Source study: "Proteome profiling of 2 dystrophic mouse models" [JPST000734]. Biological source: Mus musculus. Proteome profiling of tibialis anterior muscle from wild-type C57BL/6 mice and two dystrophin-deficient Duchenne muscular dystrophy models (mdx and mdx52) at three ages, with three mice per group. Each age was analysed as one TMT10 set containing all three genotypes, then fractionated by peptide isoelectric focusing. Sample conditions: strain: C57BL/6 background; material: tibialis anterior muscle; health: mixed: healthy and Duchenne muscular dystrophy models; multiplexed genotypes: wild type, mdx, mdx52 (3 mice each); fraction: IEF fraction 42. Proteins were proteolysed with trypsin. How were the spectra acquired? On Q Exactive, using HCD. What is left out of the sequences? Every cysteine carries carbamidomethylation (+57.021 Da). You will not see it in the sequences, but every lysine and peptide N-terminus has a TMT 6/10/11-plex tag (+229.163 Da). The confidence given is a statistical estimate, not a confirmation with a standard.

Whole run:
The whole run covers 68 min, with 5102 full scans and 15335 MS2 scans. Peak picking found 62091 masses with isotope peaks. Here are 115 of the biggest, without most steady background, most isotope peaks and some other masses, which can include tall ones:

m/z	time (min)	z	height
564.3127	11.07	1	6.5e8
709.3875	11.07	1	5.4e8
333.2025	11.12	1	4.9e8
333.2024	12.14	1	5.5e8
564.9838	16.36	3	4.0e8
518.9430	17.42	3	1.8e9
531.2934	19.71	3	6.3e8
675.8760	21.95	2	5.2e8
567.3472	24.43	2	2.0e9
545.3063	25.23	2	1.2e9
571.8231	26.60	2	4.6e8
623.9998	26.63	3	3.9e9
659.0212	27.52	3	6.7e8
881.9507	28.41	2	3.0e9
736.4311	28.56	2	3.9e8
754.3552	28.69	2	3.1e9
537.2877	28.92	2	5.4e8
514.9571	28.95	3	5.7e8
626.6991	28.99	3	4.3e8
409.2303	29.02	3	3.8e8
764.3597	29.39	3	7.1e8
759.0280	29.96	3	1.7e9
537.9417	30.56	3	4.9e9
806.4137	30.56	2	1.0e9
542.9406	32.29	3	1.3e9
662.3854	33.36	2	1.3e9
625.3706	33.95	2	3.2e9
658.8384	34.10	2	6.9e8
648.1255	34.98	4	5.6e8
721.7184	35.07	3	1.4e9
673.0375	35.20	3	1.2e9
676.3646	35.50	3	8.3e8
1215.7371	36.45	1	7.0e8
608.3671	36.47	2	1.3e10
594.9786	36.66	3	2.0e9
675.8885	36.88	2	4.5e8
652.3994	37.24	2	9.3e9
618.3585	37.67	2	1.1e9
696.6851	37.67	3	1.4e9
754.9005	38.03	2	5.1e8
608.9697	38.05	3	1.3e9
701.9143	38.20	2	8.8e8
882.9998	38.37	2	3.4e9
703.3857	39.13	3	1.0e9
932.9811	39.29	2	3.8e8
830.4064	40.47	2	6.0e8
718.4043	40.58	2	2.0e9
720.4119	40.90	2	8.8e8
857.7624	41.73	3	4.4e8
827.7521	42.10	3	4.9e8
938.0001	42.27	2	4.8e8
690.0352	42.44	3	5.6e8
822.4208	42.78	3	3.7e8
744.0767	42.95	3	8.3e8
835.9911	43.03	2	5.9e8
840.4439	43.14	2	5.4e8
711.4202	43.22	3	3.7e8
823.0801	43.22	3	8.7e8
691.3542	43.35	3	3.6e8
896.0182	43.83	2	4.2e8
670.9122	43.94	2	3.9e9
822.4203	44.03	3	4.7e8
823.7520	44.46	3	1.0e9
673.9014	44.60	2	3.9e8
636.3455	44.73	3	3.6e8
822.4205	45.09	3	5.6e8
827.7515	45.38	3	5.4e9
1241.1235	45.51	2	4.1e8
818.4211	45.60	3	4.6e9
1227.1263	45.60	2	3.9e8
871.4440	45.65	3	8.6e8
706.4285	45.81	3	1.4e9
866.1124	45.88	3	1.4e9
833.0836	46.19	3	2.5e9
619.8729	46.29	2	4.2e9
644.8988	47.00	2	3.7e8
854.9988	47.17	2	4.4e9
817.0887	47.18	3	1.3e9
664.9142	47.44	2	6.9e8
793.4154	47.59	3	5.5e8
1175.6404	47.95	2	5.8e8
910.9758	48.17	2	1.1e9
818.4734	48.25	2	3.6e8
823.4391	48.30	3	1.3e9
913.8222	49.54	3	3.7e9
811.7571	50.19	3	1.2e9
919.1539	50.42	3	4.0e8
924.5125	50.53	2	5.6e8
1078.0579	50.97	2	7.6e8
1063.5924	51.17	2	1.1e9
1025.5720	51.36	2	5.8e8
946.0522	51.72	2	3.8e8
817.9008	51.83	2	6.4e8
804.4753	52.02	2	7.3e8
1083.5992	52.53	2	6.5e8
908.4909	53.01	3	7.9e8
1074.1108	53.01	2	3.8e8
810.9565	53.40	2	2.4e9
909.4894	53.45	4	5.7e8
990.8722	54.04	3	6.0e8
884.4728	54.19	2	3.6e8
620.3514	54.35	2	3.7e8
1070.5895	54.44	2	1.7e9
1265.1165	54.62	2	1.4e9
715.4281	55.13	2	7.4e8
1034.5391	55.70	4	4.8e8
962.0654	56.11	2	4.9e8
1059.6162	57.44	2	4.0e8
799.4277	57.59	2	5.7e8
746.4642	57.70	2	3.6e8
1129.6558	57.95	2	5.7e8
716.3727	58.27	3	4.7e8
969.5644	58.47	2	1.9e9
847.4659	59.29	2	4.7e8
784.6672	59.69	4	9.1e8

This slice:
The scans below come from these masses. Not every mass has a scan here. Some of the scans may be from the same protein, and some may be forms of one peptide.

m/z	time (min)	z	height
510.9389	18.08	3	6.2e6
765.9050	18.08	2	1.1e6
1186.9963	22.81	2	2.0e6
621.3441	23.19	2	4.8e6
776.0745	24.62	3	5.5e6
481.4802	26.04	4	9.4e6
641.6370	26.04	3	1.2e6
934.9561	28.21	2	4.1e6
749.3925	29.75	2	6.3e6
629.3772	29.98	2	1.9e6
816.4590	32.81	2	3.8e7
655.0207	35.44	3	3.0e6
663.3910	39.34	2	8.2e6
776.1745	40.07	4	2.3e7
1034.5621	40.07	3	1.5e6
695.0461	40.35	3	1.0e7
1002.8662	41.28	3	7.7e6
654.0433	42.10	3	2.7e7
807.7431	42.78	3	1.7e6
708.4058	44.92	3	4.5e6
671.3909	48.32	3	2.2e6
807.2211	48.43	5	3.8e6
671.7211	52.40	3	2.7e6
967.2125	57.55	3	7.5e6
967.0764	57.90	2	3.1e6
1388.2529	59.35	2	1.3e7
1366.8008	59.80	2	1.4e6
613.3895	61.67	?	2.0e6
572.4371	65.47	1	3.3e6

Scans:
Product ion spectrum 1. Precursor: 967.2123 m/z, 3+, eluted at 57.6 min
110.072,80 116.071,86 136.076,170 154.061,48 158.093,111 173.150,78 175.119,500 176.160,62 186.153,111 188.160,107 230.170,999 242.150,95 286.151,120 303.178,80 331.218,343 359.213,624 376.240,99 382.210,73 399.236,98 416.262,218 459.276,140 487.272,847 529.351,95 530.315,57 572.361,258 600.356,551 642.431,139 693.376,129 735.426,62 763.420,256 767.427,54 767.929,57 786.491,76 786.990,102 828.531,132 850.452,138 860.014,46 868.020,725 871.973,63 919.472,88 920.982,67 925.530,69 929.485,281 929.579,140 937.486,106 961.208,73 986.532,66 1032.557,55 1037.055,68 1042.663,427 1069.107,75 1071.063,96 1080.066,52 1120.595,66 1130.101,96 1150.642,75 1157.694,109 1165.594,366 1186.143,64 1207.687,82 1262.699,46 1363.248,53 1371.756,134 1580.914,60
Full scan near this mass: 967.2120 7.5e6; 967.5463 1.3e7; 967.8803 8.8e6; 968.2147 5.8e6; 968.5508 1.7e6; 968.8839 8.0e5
Candidates, best first:
- EQIYSSLDYGKDLTSVLILQR: almost certain
Interpreted peaks: immonium Y 136.076, y1-NH3 158.093, y1 175.119, tag ion 230.170, int QI 242.150, y2-NH3 286.151, y2 303.178, a1 331.218, b1 359.213, y3-NH3 399.236, y3 416.262, a2 459.276, b2 487.272, y4 529.351, int GKD 530.315, a3 572.361, b3 600.356, y5 642.431, int DYGK 693.376, a4 735.426, b4 763.420, y18+++ 767.427, y12++ 786.491, y12++ isotope 786.990, y7 828.531, b5 850.452, y13++ 868.020, b11++ 871.973, b6-H2O 919.472, y14++ 925.530, b12++ 929.485, y8 929.579, b6 937.486, precursor-H2O+++ 961.208, b7-H2O 1032.557, y9 1042.663, y17++ 1069.107, b15-H2O++ 1071.063, b15++ 1080.066, b16-H2O++ 1120.595, y18++ 1150.642, y10 1157.694, b8 1165.594, b17++ 1186.143, y20-NH3++ 1262.699, b20++ 1363.248

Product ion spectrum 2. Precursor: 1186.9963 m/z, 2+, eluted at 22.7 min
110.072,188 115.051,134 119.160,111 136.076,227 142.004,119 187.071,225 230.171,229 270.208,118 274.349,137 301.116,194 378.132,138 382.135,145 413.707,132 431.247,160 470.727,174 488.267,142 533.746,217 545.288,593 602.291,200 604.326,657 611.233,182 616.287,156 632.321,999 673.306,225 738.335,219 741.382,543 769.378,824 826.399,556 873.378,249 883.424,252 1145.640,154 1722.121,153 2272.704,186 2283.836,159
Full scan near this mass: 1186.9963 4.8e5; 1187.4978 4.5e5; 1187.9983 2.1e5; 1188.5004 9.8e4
Candidates, best first:
- GGSGGSHGGGSGFGGESGGSYGGGEE: highly likely
Interpreted peaks: immonium H 110.072, int GG 115.051, immonium Y 136.076, int GE 187.071, tag ion 230.171, int GGGE 301.116, b3 431.247, b4 488.267, b5 545.288, a6 604.326, y6 611.233, b13++ 616.287, b6 632.321, b15++ 673.306, a7 741.382, b7 769.378, b8 826.399, b9 883.424

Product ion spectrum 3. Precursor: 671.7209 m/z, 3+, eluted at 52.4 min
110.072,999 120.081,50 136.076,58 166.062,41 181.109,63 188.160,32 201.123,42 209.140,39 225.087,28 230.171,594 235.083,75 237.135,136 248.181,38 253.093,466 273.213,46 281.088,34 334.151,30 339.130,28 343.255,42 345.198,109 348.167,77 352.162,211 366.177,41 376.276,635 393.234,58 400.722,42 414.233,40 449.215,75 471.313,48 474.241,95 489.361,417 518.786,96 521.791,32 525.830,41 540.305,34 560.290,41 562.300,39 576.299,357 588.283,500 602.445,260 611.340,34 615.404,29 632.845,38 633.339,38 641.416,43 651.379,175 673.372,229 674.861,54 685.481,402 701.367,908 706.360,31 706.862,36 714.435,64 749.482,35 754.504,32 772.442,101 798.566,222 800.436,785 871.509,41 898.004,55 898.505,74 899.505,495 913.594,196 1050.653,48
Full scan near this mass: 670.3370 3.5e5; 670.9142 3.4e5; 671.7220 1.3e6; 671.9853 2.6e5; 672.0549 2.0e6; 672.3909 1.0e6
Candidates, best first:
- DENLVVHDIM[Oxidation]LLK: almost certain
Interpreted peaks: immonium H 110.072, int VH-CO 209.140, tag ion 230.171, int VH 237.135, int HD 253.093, b1 345.198, int VHD 352.162, int HDI 366.177, y1 376.276, b2 474.241, y2 489.361, b7++ 518.786, a3 560.290, b8++ 576.299, b3 588.283, y3 602.445, b9++ 632.845, a4 673.372, y4-CH4SO 685.481, b4 701.367, b10++ 706.360, b10++ isotope 706.862, y4 749.482, a5 772.442, y5-CH4SO 798.566, b5 800.436, a6 871.509, b6 899.505, y6-CH4SO 913.594, y7-CH4SO 1050.653

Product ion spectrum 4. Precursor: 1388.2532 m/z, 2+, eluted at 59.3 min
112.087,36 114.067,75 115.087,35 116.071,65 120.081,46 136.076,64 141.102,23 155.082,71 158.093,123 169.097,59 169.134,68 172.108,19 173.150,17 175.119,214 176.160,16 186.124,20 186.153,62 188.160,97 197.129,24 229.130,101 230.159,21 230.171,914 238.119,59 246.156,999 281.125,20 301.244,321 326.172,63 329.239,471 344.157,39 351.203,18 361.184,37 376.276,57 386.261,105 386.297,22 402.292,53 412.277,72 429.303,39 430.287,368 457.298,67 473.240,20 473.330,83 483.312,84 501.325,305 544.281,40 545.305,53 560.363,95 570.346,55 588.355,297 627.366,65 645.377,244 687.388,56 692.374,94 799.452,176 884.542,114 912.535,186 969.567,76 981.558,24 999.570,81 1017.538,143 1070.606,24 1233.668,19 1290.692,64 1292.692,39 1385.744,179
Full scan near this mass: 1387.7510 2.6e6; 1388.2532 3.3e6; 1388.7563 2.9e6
Candidates, best first:
- VTASGPGLSAYGVPASLPVEFAIDAR selected as M+1: almost certain
Interpreted peaks: immonium R-NH3 112.087, immonium F 120.081, immonium Y 136.076, int PA-CO 141.102, int GP 155.082, y1-NH3 158.093, int PA 169.097, int VP-CO 169.134, y1 175.119, int VP 197.129, y2-NH3 229.130, tag ion 230.171, y2 246.156, a1 301.244, int PVE 326.172, b1 329.239, y3-NH3 344.157, y3 361.184, a2 402.292, b2-H2O 412.277, b2 430.287, int PVEF 473.240, a3 473.330, b3-H2O 483.312, b3 501.325, int PVEFA 544.281, y5 545.305, a4 560.363, b4-H2O 570.346, b4 588.355, b5-H2O 627.366, b5 645.377, y6 692.374, b7 799.452, a8 884.542, b8 912.535, b9-H2O 981.558, b9 999.570, y9 1017.538, b10 1070.606, b11 1233.668, b12 1290.692, y13 1385.744

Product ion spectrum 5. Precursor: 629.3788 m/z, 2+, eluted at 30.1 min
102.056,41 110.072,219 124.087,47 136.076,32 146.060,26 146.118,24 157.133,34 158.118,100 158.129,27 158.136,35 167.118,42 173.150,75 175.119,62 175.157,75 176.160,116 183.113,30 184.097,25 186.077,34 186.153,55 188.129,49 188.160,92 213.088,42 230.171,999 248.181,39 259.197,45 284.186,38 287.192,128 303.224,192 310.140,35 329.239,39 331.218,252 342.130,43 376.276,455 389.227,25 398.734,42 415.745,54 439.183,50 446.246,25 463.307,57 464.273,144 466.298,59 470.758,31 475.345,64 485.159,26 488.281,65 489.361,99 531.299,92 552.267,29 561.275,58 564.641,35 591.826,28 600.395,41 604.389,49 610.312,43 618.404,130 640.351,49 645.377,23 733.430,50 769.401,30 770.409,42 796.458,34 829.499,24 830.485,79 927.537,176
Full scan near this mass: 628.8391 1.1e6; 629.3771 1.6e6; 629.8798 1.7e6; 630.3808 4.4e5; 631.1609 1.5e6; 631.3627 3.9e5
Candidates, best first:
- TPPDEIK: almost certain
Interpreted peaks: immonium E 102.056, tag ion 230.171, a1 303.224, int PPD 310.140, b1 331.218, int PDE 342.130, y1 376.276, y5++ 415.745, int PPDE 439.183, y6++ 464.273, y2 489.361, int PPDEI 552.267, y3-H2O 600.395, y3 618.404, b4 640.351, y4 733.430, b5 769.401, y5 830.485, y6 927.537

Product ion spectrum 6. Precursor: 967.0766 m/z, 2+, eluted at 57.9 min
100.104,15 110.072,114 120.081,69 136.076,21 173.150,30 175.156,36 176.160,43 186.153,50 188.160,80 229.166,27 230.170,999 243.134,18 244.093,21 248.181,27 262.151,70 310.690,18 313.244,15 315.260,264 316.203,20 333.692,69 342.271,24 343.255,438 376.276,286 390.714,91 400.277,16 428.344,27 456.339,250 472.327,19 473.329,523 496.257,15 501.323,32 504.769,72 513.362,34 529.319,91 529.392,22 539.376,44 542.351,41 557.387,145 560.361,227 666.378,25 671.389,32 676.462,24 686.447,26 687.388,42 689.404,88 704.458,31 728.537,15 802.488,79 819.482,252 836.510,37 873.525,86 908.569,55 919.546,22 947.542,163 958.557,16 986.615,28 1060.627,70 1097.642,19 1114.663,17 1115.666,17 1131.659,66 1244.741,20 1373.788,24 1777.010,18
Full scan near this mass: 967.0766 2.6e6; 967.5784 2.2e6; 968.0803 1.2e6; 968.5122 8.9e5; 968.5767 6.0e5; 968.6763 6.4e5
Candidates, best first:
- ILTFDQLALESPK: almost certain
Interpreted peaks: immonium F 120.081, tag ion 230.170, int LE 243.134, int DQ 244.093, a1 315.260, b1 343.255, y1 376.276, a2 428.344, b2 456.339, y2 473.329, a3 529.392, b3-H2O 539.376, y3-H2O 542.351, b3 557.387, y3 560.361, y4-H2O 671.389, a4 676.462, b4-H2O 686.447, y4 689.404, b4 704.458, y5 802.488, b5 819.482, y6 873.525, a6 919.546, b6 947.542, precursor-NH3++ 958.557, y7 986.615, b7 1060.627, y8-NH3 1097.642, y8 1114.663, y8 isotope 1115.666, b8 1131.659, b9 1244.741, b10 1373.788

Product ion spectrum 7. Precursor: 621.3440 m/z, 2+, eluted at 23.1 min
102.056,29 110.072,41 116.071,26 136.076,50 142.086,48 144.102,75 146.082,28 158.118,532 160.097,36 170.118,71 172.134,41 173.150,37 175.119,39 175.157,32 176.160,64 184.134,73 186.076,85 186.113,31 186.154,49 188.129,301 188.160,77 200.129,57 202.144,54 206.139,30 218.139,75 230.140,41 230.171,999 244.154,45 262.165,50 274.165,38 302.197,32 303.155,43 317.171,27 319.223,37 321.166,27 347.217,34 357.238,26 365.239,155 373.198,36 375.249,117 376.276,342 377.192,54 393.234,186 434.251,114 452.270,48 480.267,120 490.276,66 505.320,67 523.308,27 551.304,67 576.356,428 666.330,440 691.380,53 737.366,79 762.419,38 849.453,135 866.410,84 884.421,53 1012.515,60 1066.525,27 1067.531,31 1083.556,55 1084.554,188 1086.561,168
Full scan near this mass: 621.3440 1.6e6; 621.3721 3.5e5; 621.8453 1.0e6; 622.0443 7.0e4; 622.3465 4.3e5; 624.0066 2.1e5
Candidates, best first:
- YSADAEK: almost certain
Interpreted peaks: immonium E 102.056, immonium Y 136.076, tag ion 230.171, a1 365.239, y5-NH3++ 373.198, y1 376.276, b1 393.234, a2 452.270, b2 480.267, y2 505.320, a3 523.308, b3 551.304, y3 576.356, b4 666.330, y4 691.380, b5 737.366, y5 762.419, y6 849.453, b6 866.410

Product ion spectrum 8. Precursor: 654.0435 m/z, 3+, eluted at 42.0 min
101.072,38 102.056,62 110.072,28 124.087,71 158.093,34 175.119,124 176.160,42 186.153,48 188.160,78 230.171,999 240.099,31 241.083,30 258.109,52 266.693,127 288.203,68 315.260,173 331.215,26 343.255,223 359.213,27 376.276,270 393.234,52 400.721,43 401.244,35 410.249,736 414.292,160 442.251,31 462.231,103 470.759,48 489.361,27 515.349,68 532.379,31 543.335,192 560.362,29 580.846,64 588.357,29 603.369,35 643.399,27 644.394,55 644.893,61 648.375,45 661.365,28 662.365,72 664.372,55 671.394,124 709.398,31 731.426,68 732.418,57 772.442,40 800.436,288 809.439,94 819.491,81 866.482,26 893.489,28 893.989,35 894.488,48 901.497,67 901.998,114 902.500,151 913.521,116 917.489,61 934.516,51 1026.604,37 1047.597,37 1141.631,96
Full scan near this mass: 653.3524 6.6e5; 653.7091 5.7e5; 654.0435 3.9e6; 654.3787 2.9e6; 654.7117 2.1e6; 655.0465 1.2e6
Candidates, best first:
- LAQEEETEKLRR: highly likely
Interpreted peaks: immonium Q 101.072, immonium E 102.056, y1-NH3 158.093, y1 175.119, tag ion 230.171, a1 315.260, b1 343.255, b2 414.292, y7++ 580.846, int TEK 588.357, a4 643.399, precursor-NH3+++ 648.375, b4 671.394, a5 772.442, b5 800.436, y11++ 809.439

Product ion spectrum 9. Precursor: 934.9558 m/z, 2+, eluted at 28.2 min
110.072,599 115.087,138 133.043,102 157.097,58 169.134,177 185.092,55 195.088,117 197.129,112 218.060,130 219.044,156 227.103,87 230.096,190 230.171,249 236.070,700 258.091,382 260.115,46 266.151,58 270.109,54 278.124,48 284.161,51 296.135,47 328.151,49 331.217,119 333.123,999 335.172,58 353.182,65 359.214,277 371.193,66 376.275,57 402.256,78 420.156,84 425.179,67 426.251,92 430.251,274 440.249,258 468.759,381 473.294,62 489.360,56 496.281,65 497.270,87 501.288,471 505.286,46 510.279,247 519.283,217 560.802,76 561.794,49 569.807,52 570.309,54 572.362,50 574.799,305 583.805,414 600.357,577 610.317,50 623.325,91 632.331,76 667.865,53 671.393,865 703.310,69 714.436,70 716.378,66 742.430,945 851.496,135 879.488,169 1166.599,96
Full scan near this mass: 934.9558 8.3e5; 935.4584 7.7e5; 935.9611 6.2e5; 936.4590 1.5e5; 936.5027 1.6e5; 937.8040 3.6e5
Candidates, best first:
- EAAVAAHGTEPVSSPCG: almost certain
Interpreted peaks: immonium H 110.072, immonium C(cam) 133.043, int SP-CO 157.097, int PV-CO 169.134, int SP 185.092, int HG 195.088, int PV 197.129, y2-H2O 218.060, int EP 227.103, int PC-CO 230.096, tag ion 230.171, y2 236.070, int PC 258.091, int PVS-H2O 266.151, int HGT-H2O 278.124, int PVS 284.161, int HGT 296.135, int TEP 328.151, a1 331.217, y3 333.123, b1 359.214, int PVSS 371.193, a2 402.256, y4 420.156, int HGTE 425.179, b2 430.251, b8++ 468.759, a3 473.294, b3 501.288, b9-H2O++ 510.279, b9++ 519.283, a4 572.362, b10-H2O++ 574.799, b10++ 583.805, b4 600.357, b11-H2O++ 623.325, b11++ 632.331, b5 671.393, y7 703.310, a6 714.436, b13-H2O++ 716.378, b6 742.430, a7 851.496, b7 879.488, b10 1166.599

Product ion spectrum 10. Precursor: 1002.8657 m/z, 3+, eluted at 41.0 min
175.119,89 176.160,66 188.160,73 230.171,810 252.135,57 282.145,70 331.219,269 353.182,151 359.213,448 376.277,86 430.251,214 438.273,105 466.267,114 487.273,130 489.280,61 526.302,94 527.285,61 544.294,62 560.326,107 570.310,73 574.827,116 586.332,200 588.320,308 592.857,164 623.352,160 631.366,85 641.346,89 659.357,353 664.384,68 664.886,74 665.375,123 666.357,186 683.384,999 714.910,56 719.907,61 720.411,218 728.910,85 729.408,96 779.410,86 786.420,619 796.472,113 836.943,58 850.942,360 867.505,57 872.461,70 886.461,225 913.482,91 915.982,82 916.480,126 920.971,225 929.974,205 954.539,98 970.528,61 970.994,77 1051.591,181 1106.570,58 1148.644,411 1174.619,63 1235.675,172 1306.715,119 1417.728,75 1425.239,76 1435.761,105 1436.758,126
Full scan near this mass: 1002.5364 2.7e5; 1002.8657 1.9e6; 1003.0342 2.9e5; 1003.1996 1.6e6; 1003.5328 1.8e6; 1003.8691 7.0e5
Candidates, best first:
- EAGTAPAKE[Methyl]EDEASPPSALPPGLGSR: more likely than not
- EAGTAPAKEE[Methyl]DEASPPSALPPGLGSR: less likely
Interpreted peaks (top candidate): y1 175.119, tag ion 230.171, int PPG 252.135, int SPP 282.145, a1 331.219, int ASPP 353.182, b1 359.213, b2 430.251, int PPSAL 466.267, b3 487.273, y5 489.280, y11++ 526.302, a4 560.326, b4-H2O 570.310, y12++ 574.827, y6 586.332, b4 588.320, b8++ 592.857, a5 631.366, b5-H2O 641.346, b5 659.357, b9++ 664.384, b9++ isotope 664.886, y7-H2O 665.375, y7-NH3 666.357, y7 683.384, b10-H2O++ 719.907, b10++ 728.910, b10++ isotope 729.408, b11++ 786.420, y8 796.472, b12++ 850.942, y9 867.505, b13++ 886.461, int PAKE[Methyl]ED 913.482, b14-H2O++ 920.971, b14++ 929.974, y10 954.539, y11 1051.591, y12 1148.644, y21++ 1174.619, y13 1235.675, y14 1306.715, y15 1435.761, y15 isotope 1436.758

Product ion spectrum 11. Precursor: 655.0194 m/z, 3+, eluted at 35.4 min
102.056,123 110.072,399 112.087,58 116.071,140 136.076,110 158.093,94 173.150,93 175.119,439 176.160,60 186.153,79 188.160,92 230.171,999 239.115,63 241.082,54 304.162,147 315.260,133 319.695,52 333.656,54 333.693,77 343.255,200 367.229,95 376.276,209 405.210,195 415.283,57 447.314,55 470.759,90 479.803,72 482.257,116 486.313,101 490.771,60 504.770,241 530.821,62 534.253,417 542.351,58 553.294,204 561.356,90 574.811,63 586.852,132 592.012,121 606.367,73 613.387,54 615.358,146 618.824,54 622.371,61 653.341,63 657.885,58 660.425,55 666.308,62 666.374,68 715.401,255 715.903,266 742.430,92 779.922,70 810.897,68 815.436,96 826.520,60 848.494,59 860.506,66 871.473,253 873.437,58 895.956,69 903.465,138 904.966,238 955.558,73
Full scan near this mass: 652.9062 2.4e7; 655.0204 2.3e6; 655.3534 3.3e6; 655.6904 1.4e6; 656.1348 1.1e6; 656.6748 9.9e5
Candidates, best first:
- LE[Methyl]EAEKAADESE[Methyl]R: more likely than not
- LE[Methyl]EAEKAADE[Methyl]SER: less likely
Interpreted peaks (top candidate): immonium E 102.056, immonium R-NH3 112.087, y1-NH3 158.093, y1 175.119, tag ion 230.171, a1 315.260, b1 343.255, y3 405.210, b2 486.313, y4 534.253, y8++ 574.811, b6++ 586.852, b3 615.358, b7++ 622.371, b8++ 657.885, b9++ 715.401, b9++ isotope 715.903, b10++ 779.922, y12++ 810.897, b5 815.436

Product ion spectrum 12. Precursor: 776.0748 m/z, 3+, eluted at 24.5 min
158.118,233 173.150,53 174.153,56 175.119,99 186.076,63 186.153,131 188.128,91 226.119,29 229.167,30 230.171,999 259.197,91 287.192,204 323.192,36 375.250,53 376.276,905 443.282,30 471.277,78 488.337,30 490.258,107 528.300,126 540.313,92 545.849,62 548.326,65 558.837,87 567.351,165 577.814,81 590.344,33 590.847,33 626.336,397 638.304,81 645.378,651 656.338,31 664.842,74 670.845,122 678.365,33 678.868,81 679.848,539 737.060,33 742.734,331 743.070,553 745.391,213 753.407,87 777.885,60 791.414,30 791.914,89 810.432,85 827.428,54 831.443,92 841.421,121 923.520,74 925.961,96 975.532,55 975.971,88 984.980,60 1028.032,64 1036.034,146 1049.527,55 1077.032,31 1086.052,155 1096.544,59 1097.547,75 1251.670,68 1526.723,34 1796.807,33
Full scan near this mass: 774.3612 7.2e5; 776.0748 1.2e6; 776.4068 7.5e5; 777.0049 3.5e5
Candidates, best first: unassigned

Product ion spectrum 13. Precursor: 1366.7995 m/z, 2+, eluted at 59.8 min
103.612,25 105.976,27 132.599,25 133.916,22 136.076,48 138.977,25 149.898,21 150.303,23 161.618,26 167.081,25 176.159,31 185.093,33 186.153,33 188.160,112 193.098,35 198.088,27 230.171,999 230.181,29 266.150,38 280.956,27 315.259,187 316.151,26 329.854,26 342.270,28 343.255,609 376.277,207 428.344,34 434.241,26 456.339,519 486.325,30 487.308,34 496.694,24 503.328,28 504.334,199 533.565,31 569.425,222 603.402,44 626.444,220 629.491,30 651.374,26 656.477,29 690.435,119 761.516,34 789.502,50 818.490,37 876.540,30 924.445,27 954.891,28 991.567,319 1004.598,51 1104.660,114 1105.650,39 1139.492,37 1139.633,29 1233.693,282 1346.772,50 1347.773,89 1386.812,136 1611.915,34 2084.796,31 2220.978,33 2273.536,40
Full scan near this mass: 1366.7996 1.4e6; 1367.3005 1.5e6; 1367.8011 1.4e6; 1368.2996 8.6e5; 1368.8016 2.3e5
Candidates, best first:
- LLLGYSDIEIPSVVSVQSVQK: almost certain
Interpreted peaks: immonium Y 136.076, int PS-H2O 167.081, int PS 185.093, tag ion 230.171, a1 315.259, int SDI 316.151, b1 343.255, y1 376.277, a2 428.344, b2 456.339, y2-H2O 486.325, y2-NH3 487.308, y2 504.334, b3 569.425, y3 603.402, b4 626.444, y4 690.435, a5 761.516, b5 789.502, y5 818.490, b6 876.540, b7 991.567, y7 1004.598, b8 1104.660, b9 1233.693, b10 1346.772, y11 1386.812, b13-H2O 1611.915

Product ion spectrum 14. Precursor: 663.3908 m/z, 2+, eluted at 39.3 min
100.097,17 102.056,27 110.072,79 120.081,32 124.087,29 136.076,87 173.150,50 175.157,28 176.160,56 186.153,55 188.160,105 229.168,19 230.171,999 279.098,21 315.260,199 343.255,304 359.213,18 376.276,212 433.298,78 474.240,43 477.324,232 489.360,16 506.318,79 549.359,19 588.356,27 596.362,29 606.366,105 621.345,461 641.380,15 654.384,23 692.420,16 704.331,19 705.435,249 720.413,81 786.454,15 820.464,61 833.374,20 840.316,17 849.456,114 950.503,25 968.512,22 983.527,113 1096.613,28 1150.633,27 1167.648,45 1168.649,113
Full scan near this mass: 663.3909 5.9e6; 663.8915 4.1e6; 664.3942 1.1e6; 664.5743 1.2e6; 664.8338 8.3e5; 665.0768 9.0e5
Candidates, best first:
- LYDVETK: almost certain
Interpreted peaks: immonium E 102.056, immonium Y 136.076, tag ion 230.171, int YD 279.098, a1 315.260, b1 343.255, y1 376.276, y2 477.324, b2 506.318, y3-H2O 588.356, y3 606.366, b3 621.345, precursor-H2O++ 654.384, a4 692.420, y4 705.435, b4 720.413, y5 820.464, b5 849.456, b6 950.503, y6 983.527

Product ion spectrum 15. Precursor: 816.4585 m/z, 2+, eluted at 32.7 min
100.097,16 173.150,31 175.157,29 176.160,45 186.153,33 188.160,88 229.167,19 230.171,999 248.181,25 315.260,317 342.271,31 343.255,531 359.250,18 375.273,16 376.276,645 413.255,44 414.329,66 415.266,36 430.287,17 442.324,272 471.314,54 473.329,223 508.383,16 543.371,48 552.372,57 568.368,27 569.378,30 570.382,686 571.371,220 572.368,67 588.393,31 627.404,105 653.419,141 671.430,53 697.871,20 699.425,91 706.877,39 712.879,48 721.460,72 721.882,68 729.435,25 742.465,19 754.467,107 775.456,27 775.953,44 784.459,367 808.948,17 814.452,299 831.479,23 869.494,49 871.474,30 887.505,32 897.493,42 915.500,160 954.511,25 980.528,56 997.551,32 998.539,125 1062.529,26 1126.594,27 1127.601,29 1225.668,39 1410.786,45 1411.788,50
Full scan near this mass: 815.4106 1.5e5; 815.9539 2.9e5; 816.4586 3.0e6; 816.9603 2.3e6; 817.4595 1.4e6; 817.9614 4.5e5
Candidates, best first:
- IVEQDTM[Oxidation]PPK: almost certain
Interpreted peaks: tag ion 230.171, a1 315.260, b1 343.255, y1-NH3 359.250, y1 376.276, a2 414.329, b2 442.324, y2 473.329, a3 543.371, y3-H2O 552.372, y3 570.382, b3 571.371, y4-CH4SO 653.419, a4 671.430, b4 699.425, y5-CH4SO 754.467, precursor-CH4SO++ 784.459, b5 814.452, y6-CH4SO 869.494, a6 887.505, b6-H2O 897.493, b6 915.500, y7-CH4SO 997.551, b7-CH4SO 998.539, b7 1062.529, y8-CH4SO 1126.594, y8-CH4SO isotope 1127.601, y9-CH4SO 1225.668

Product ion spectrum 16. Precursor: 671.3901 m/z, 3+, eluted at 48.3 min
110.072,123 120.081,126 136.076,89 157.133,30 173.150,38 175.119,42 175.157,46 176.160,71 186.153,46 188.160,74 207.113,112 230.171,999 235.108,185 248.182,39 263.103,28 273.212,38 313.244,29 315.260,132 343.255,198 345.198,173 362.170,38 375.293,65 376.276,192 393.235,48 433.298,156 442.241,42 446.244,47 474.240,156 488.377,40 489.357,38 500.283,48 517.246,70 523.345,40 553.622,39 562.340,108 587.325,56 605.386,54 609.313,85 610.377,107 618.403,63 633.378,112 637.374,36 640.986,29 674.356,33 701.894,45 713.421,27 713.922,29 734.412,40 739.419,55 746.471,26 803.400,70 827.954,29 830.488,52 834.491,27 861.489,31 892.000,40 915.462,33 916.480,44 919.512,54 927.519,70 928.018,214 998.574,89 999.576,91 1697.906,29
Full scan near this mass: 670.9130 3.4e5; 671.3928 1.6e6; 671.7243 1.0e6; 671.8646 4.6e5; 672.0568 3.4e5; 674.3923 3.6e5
Candidates, best first:
- DEISELKESFK: almost certain
Interpreted peaks: immonium F 120.081, tag ion 230.171, b1 345.198, y1 376.276, a2 446.244, b2 474.240, y2 523.345, b3 587.325, y6++ 605.386, y3 610.377, b7++ 637.374, b4 674.356, b8++ 701.894, y8++ 713.421, y8++ isotope 713.922, y4 739.419, b5 803.400, y10++ 834.491, b6 916.480

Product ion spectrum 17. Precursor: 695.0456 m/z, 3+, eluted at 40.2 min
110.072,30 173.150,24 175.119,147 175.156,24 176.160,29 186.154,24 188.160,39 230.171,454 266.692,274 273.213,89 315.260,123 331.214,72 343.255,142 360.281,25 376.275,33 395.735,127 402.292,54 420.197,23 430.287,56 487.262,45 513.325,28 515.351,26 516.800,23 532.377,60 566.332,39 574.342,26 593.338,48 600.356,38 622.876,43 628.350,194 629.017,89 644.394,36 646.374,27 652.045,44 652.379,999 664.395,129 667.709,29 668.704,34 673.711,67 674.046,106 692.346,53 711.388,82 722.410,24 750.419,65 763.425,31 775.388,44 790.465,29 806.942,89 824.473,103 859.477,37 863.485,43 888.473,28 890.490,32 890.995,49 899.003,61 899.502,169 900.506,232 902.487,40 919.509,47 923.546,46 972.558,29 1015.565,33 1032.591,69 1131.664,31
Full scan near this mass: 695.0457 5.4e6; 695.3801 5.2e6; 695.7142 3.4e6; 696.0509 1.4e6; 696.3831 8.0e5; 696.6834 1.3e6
Candidates, best first:
- LSM[Oxidation]DM[Oxidation]LVLEEEKR: almost certain
Interpreted peaks: y1 175.119, tag ion 230.171, y2++ 266.692, a1 315.260, y3++ 331.214, b1 343.255, y4++ 395.735, a2 402.292, b2 430.287, b3-CH4SO 513.325, y2-NH3 515.351, y6++ 516.800, y2 532.377, y7++ 566.332, y8++ 622.876, b4-CH4SO 628.350, y3-NH3 644.394, precursor-CH4SO+++ 673.711, precursor-CH4SO+++ isotope 674.046, b4 692.346, b5-CH4SO 775.388, y4 790.465, b6-CH4SO 888.473, y5-NH3 902.487, y5 919.509, y6-NH3 1015.565, y6 1032.591, y7 1131.664

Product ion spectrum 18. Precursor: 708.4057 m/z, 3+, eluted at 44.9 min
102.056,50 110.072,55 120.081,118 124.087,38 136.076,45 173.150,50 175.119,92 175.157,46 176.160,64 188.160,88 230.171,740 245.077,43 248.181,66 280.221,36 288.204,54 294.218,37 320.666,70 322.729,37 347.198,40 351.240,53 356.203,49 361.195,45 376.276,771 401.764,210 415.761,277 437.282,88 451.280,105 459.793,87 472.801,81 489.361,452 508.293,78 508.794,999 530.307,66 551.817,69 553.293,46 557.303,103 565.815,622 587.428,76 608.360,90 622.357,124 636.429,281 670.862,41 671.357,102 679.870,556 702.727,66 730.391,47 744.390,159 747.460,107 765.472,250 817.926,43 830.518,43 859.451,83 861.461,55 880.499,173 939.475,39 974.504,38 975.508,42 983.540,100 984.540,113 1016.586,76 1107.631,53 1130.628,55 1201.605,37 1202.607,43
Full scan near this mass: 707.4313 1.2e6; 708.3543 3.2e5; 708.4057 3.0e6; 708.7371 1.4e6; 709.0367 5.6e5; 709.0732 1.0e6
Candidates, best first:
- KGGEADNLDEFLK: almost certain
Interpreted peaks: immonium E 102.056, immonium F 120.081, tag ion 230.171, int DE 245.077, b1++ 294.218, b2++ 322.729, b3++ 351.240, y1 376.276, b4++ 415.761, b5++ 451.280, y2 489.361, b6++ 508.794, b7-NH3++ 557.303, b7++ 565.815, b1 587.428, b8++ 622.357, y3 636.429, b9-H2O++ 670.862, b9-NH3++ 671.357, b9++ 679.870, precursor-NH3+++ 702.727, b10++ 744.390, y4-H2O 747.460, y4 765.472, b11++ 817.926, b4 830.518, y5 880.499, b6 1016.586, y7 1107.631, b7 1130.628

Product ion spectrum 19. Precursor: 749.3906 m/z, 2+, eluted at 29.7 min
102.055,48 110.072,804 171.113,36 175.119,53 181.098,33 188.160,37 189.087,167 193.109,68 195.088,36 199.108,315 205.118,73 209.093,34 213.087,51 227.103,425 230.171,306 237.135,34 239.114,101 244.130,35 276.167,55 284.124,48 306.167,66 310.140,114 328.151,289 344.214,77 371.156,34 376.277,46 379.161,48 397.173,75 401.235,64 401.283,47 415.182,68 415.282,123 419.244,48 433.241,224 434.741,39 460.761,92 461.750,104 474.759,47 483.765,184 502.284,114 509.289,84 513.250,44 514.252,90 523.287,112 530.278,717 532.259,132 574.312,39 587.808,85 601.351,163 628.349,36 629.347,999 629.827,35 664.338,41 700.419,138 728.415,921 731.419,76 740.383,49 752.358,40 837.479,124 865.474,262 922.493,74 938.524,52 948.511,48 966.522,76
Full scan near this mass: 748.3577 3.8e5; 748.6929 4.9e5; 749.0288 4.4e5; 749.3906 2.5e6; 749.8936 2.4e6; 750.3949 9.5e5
Candidates, best first:
- NGEVVHTPETSV: almost certain
Interpreted peaks: immonium E 102.055, immonium H 110.072, int TP-CO 171.113, int TP-H2O 181.098, int TS 189.087, int TP 199.108, y2 205.118, int PE-H2O 209.093, int PE 227.103, tag ion 230.171, int VH 237.135, int HT 239.114, y3 306.167, int TPE-H2O 310.140, int TPE 328.151, b1 344.214, b2 401.235, int PETS 415.182, b6++ 433.241, b7-H2O++ 474.759, b7++ 483.765, a3 502.284, b3-NH3 513.250, y5-H2O 514.252, b8-H2O++ 523.287, b3 530.278, y5 532.259, b9-H2O++ 587.808, a4 601.351, b4 629.347, a5 700.419, b5 728.415, precursor-H2O++ 740.383, y7-H2O 752.358, a6 837.479, b6 865.474, a7 938.524, b7-H2O 948.511, b7 966.522

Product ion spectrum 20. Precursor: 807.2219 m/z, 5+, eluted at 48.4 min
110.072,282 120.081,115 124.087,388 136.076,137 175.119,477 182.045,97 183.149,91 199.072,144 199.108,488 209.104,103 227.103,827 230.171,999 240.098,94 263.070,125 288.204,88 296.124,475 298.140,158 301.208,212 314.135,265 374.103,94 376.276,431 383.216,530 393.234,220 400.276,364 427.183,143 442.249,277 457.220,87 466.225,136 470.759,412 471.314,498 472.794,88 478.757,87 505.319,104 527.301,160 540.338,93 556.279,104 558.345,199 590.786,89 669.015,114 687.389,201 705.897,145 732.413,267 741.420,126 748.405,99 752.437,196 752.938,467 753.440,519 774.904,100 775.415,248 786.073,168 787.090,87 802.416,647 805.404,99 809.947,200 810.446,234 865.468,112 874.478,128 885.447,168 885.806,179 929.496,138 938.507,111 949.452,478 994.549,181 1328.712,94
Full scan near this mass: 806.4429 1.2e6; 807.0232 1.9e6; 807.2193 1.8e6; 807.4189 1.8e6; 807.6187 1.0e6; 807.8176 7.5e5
Candidates, best first:
- AVASEDM[Oxidation]PESLPEAEQLLQQHAAIKEEIDAHR selected as M+2: highly likely
Interpreted peaks: immonium H 110.072, y1 175.119, tag ion 230.171, int PES-H2O 296.124, int PEA 298.140, b1 301.208, int PES 314.135, y3 383.216, b2 400.276, int PEAE 427.183, b3 471.314, b4-H2O 540.338, b4 558.345, b5 687.389, y10++ 705.897, y11-H2O++ 732.413, y11++ 741.420, b6 802.416, y12++ 809.947, y19+++ 810.446, y13-NH3++ 865.468, y21+++ 885.806, y14-NH3++ 929.496, b7 949.452, y15++ 994.549

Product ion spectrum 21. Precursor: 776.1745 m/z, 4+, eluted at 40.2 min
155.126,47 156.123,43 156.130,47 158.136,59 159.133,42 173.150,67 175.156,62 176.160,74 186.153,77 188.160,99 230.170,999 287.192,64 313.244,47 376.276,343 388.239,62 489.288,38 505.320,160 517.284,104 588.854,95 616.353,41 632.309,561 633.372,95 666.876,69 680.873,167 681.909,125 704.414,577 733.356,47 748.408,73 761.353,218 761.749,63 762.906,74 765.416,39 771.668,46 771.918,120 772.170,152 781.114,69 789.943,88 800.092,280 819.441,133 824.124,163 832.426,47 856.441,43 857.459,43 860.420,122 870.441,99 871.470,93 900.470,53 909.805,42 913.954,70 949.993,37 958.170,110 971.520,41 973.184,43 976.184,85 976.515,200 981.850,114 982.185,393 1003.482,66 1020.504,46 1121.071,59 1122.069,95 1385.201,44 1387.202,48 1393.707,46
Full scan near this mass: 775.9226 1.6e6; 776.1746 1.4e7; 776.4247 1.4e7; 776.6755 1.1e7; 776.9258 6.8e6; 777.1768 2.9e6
Candidates, best first:
- GTEDEVE[Methyl]KYSESVKDAQEK: highly likely
Interpreted peaks: tag ion 230.170, b1 287.192, y1 376.276, b2 388.239, a3 489.288, y2 505.320, b3 517.284, y6++ 588.854, y3-NH3 616.353, b4 632.309, y3 633.372, b8++ 680.873, y8++ 681.909, y4 704.414, a5 733.356, b5 761.353, b14+++ 761.749, precursor-H2O++++ 771.668, precursor-NH3++++ 771.918, precursor-NH3++++ isotope 772.170, y14+++ 781.114, y10++ 789.943, b15+++ 800.092, y5 819.441, y15+++ 824.124, a6 832.426, b6 860.420, b11++ 870.441, y11++ 871.470, b12++ 913.954, b7 1003.482

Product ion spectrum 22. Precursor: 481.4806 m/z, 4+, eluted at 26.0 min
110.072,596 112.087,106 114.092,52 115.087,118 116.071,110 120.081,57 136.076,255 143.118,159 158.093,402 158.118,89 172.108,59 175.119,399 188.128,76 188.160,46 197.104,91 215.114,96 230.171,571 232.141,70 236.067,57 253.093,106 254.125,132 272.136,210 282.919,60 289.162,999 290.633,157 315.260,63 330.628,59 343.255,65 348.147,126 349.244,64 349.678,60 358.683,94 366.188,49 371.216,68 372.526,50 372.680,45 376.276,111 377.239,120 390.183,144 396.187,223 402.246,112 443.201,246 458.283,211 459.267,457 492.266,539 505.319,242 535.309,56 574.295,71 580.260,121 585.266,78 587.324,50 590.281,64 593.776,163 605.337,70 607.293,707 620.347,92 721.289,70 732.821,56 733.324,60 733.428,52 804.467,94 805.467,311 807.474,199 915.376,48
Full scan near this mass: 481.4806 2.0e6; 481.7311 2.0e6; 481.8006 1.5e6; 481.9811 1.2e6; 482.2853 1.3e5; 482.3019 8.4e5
Candidates, best first:
- FDDHGRNDYDGIGGR: almost certain
Interpreted peaks: immonium H 110.072, immonium R-NH3 112.087, immonium F 120.081, immonium Y 136.076, y1-NH3 158.093, y1 175.119, y2-NH3 215.114, tag ion 230.171, y2 232.141, int DH 253.093, y3-NH3 272.136, y3 289.162, a1 349.244, b4++ 372.680, b1 377.239, b8+++ 396.187, y4 402.246, int GRND 443.201, y5 459.267, b2 492.266, y6 574.295, b8-NH3++ 585.266, y11++ 590.281, b8++ 593.776, b3 607.293, b10++ 732.821, b10++ isotope 733.324

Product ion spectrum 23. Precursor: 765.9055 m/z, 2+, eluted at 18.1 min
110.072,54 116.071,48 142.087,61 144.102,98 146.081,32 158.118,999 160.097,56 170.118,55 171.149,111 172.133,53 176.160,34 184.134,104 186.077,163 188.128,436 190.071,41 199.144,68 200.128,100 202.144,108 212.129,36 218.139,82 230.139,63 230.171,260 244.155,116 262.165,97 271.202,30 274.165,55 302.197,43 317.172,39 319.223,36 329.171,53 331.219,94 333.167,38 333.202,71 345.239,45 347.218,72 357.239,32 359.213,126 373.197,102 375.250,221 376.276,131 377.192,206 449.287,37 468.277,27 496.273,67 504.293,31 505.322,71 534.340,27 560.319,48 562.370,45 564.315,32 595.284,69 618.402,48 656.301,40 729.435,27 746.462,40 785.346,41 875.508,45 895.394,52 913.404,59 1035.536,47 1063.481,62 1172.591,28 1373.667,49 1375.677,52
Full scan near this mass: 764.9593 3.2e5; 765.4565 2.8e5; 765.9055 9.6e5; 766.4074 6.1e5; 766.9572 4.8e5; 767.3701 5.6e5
Candidates, best first:
- EHCEQLEK: almost certain
Interpreted peaks: immonium H 110.072, tag ion 230.171, a1 331.219, b1 359.213, y1 376.276, a2 468.277, b2 496.273, y2 505.322, y3 618.402, b3 656.301, y4-NH3 729.435, y4 746.462, b4 785.346, y5 875.508, b5-H2O 895.394, b5 913.404, y6 1035.536, y7 1172.591

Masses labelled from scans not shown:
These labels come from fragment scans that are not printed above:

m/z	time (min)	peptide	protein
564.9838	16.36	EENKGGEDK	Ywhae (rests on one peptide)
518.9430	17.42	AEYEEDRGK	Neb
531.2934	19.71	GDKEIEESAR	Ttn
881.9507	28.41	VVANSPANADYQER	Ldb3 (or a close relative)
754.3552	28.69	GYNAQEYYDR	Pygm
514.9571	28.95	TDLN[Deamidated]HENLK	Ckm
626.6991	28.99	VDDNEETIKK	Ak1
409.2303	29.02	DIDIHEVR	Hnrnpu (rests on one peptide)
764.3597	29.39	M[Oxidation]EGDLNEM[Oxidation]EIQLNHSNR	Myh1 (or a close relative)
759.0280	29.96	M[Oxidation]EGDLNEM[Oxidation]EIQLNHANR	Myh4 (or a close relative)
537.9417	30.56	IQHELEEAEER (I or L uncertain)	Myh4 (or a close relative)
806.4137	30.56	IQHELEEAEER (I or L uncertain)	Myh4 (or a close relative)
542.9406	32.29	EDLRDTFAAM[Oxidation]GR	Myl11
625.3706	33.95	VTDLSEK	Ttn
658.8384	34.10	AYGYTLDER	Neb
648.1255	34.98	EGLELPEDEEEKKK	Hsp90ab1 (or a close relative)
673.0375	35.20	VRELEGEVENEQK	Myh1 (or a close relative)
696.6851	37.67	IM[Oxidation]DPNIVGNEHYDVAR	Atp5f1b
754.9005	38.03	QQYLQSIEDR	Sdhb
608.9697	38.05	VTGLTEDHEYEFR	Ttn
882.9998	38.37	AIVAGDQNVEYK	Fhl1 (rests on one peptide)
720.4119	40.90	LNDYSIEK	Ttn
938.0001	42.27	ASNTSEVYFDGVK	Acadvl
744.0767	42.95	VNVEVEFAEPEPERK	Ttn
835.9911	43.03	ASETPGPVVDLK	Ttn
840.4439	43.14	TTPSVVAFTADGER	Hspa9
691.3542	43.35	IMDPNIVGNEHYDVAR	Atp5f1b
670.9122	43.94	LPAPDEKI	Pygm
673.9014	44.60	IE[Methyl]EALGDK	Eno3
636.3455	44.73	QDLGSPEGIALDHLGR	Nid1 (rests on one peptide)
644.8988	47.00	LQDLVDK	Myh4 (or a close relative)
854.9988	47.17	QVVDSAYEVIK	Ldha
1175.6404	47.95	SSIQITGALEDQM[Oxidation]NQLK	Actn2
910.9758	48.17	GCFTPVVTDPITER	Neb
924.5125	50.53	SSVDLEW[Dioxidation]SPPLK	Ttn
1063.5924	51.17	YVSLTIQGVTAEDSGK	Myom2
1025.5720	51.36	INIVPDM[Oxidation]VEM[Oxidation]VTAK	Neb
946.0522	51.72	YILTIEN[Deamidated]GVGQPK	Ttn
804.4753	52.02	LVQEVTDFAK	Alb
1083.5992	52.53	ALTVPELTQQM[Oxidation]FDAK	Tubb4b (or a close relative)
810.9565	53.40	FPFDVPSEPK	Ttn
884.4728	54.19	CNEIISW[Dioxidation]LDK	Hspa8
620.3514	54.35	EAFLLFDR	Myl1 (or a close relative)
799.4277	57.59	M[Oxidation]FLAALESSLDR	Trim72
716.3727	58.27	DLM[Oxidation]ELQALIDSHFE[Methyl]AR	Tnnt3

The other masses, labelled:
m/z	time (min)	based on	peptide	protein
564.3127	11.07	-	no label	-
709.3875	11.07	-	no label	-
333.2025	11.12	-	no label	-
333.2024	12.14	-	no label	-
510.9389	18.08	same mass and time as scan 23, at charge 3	EHCEQLEK	Uqcrh
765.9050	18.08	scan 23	EHCEQLEK	Uqcrh
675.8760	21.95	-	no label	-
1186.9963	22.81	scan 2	GGSGGSHGGGSGFGGESGGSYGGGEE	KRT9 of Homo sapiens (or a close relative), a contaminant
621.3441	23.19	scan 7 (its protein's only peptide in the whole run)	YSADAEK	Stag1 (rests on one peptide)
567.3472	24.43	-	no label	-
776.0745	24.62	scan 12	no label	-
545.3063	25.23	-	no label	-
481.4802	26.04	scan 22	FDDHGRNDYDGIGGR	Ddx3y
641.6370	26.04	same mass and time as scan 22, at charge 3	FDDHGRNDYDGIGGR	Ddx3y
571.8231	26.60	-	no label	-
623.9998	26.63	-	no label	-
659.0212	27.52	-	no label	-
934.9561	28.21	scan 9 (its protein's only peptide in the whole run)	EAAVAAHGTEPVSSPCG	Clcc1 (rests on one peptide)
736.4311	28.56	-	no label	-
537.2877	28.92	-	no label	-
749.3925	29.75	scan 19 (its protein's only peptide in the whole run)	NGEVVHTPETSV	Slc16a3 (rests on one peptide)
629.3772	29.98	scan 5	TPPDEIK	Scyl2
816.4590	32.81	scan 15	IVEQDTM[Oxidation]PPK	Ddx3y (or a close relative)
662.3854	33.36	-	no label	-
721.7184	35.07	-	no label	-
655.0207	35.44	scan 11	LE[Methyl]EAEKAADESE[Methyl]R (site uncertain)	Tpm2 (or a close relative)
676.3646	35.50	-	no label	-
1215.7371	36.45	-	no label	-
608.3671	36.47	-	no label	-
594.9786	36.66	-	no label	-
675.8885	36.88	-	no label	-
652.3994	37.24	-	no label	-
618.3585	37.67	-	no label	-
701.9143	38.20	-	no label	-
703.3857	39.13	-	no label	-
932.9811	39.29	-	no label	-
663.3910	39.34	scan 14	LYDVETK	Scyl2
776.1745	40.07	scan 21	GTEDEVE[Methyl]KYSESVKDAQEK	Tpm2
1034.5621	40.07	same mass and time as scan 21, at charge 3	GTEDEVE[Methyl]KYSESVKDAQEK	Tpm2
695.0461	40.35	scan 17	LSM[Oxidation]DM[Oxidation]LVLEEEKR	Ankrd2
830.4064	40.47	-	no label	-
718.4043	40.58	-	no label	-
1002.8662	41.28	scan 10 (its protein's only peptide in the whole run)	EAGTAPAKE[Methyl]EDEASPPSALPPGLGSR (site uncertain)	Mybpc1 (rests on one peptide)
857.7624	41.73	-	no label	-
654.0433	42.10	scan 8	LAQEEETEKLRR	Ankrd2
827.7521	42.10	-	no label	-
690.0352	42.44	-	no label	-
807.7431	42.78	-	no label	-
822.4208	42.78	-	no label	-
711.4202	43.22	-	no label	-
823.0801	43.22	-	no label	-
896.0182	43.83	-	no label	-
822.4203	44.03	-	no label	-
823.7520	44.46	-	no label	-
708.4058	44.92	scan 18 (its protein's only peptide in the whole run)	KGGEADNLDEFLK	Rad21 (rests on one peptide)
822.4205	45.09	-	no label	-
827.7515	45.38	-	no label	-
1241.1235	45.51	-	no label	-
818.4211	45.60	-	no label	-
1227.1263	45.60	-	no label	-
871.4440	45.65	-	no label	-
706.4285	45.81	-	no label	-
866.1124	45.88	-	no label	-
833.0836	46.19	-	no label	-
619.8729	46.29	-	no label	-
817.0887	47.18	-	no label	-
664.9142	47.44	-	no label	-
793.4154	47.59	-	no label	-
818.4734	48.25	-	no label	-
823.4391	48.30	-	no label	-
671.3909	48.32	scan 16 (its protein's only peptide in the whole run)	DEISELKESFK	Ccdc141 (rests on one peptide)
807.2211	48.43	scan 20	AVASEDM[Oxidation]PESLPEAEQLLQQHAAIKEEIDAHR selected as M+2	Sptb
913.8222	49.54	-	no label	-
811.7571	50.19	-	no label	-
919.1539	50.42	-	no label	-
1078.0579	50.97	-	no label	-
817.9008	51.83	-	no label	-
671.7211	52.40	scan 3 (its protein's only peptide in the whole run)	DENLVVHDIM[Oxidation]LLK	Cma1 (rests on one peptide)
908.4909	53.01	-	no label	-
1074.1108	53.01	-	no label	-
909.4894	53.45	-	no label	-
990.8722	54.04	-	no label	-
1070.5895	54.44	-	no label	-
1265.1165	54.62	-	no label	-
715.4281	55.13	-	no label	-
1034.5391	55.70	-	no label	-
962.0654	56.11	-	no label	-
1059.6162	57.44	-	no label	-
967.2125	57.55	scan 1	EQIYSSLDYGKDLTSVLILQR	Sptb
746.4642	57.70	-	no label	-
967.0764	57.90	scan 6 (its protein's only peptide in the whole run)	ILTFDQLALESPK	Rpl18 (rests on one peptide)
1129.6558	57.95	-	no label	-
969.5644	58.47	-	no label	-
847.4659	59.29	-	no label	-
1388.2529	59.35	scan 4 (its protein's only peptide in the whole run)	VTASGPGLSAYGVPASLPVEFAIDAR selected as M+1	Flnb (rests on one peptide)
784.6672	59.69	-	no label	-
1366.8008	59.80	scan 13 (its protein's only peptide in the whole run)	LLLGYSDIEIPSVVSVQSVQK	Zbtb20 (rests on one peptide)
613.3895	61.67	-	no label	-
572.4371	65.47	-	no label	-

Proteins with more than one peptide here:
- Scans 1 and 20: 2 peptides of Spectrin beta chain, erythrocytic (Sptb, P15508). These scans cover residues 649-669 and 1075-1106 of its 2128 residues.
- Scans 5 and 14: 2 peptides of SCY1-like protein 2 (Scyl2, Q8CFE4). These scans cover residues 149-155 and 440-446 of its 930 residues.
- Scans 8 and 17: 2 peptides of Ankyrin repeat domain-containing protein 2 (Ankrd2, Q9WV06). These scans cover residues 18-29 and 35-47 of its 328 residues.
- Scans 11 and 21: 2 peptides of Tropomyosin beta chain (Tpm2, P58774). These scans cover residues 52-70 and 113-125 of its 284 residues. 1 of the peptides could also come from a close relative.
- Scans 15 and 22: 2 peptides of ATP-dependent RNA helicase DDX3Y (Ddx3y, Q62095). These scans cover residues 96-110 and 363-372 of its 658 residues. 1 of the peptides could also come from a close relative.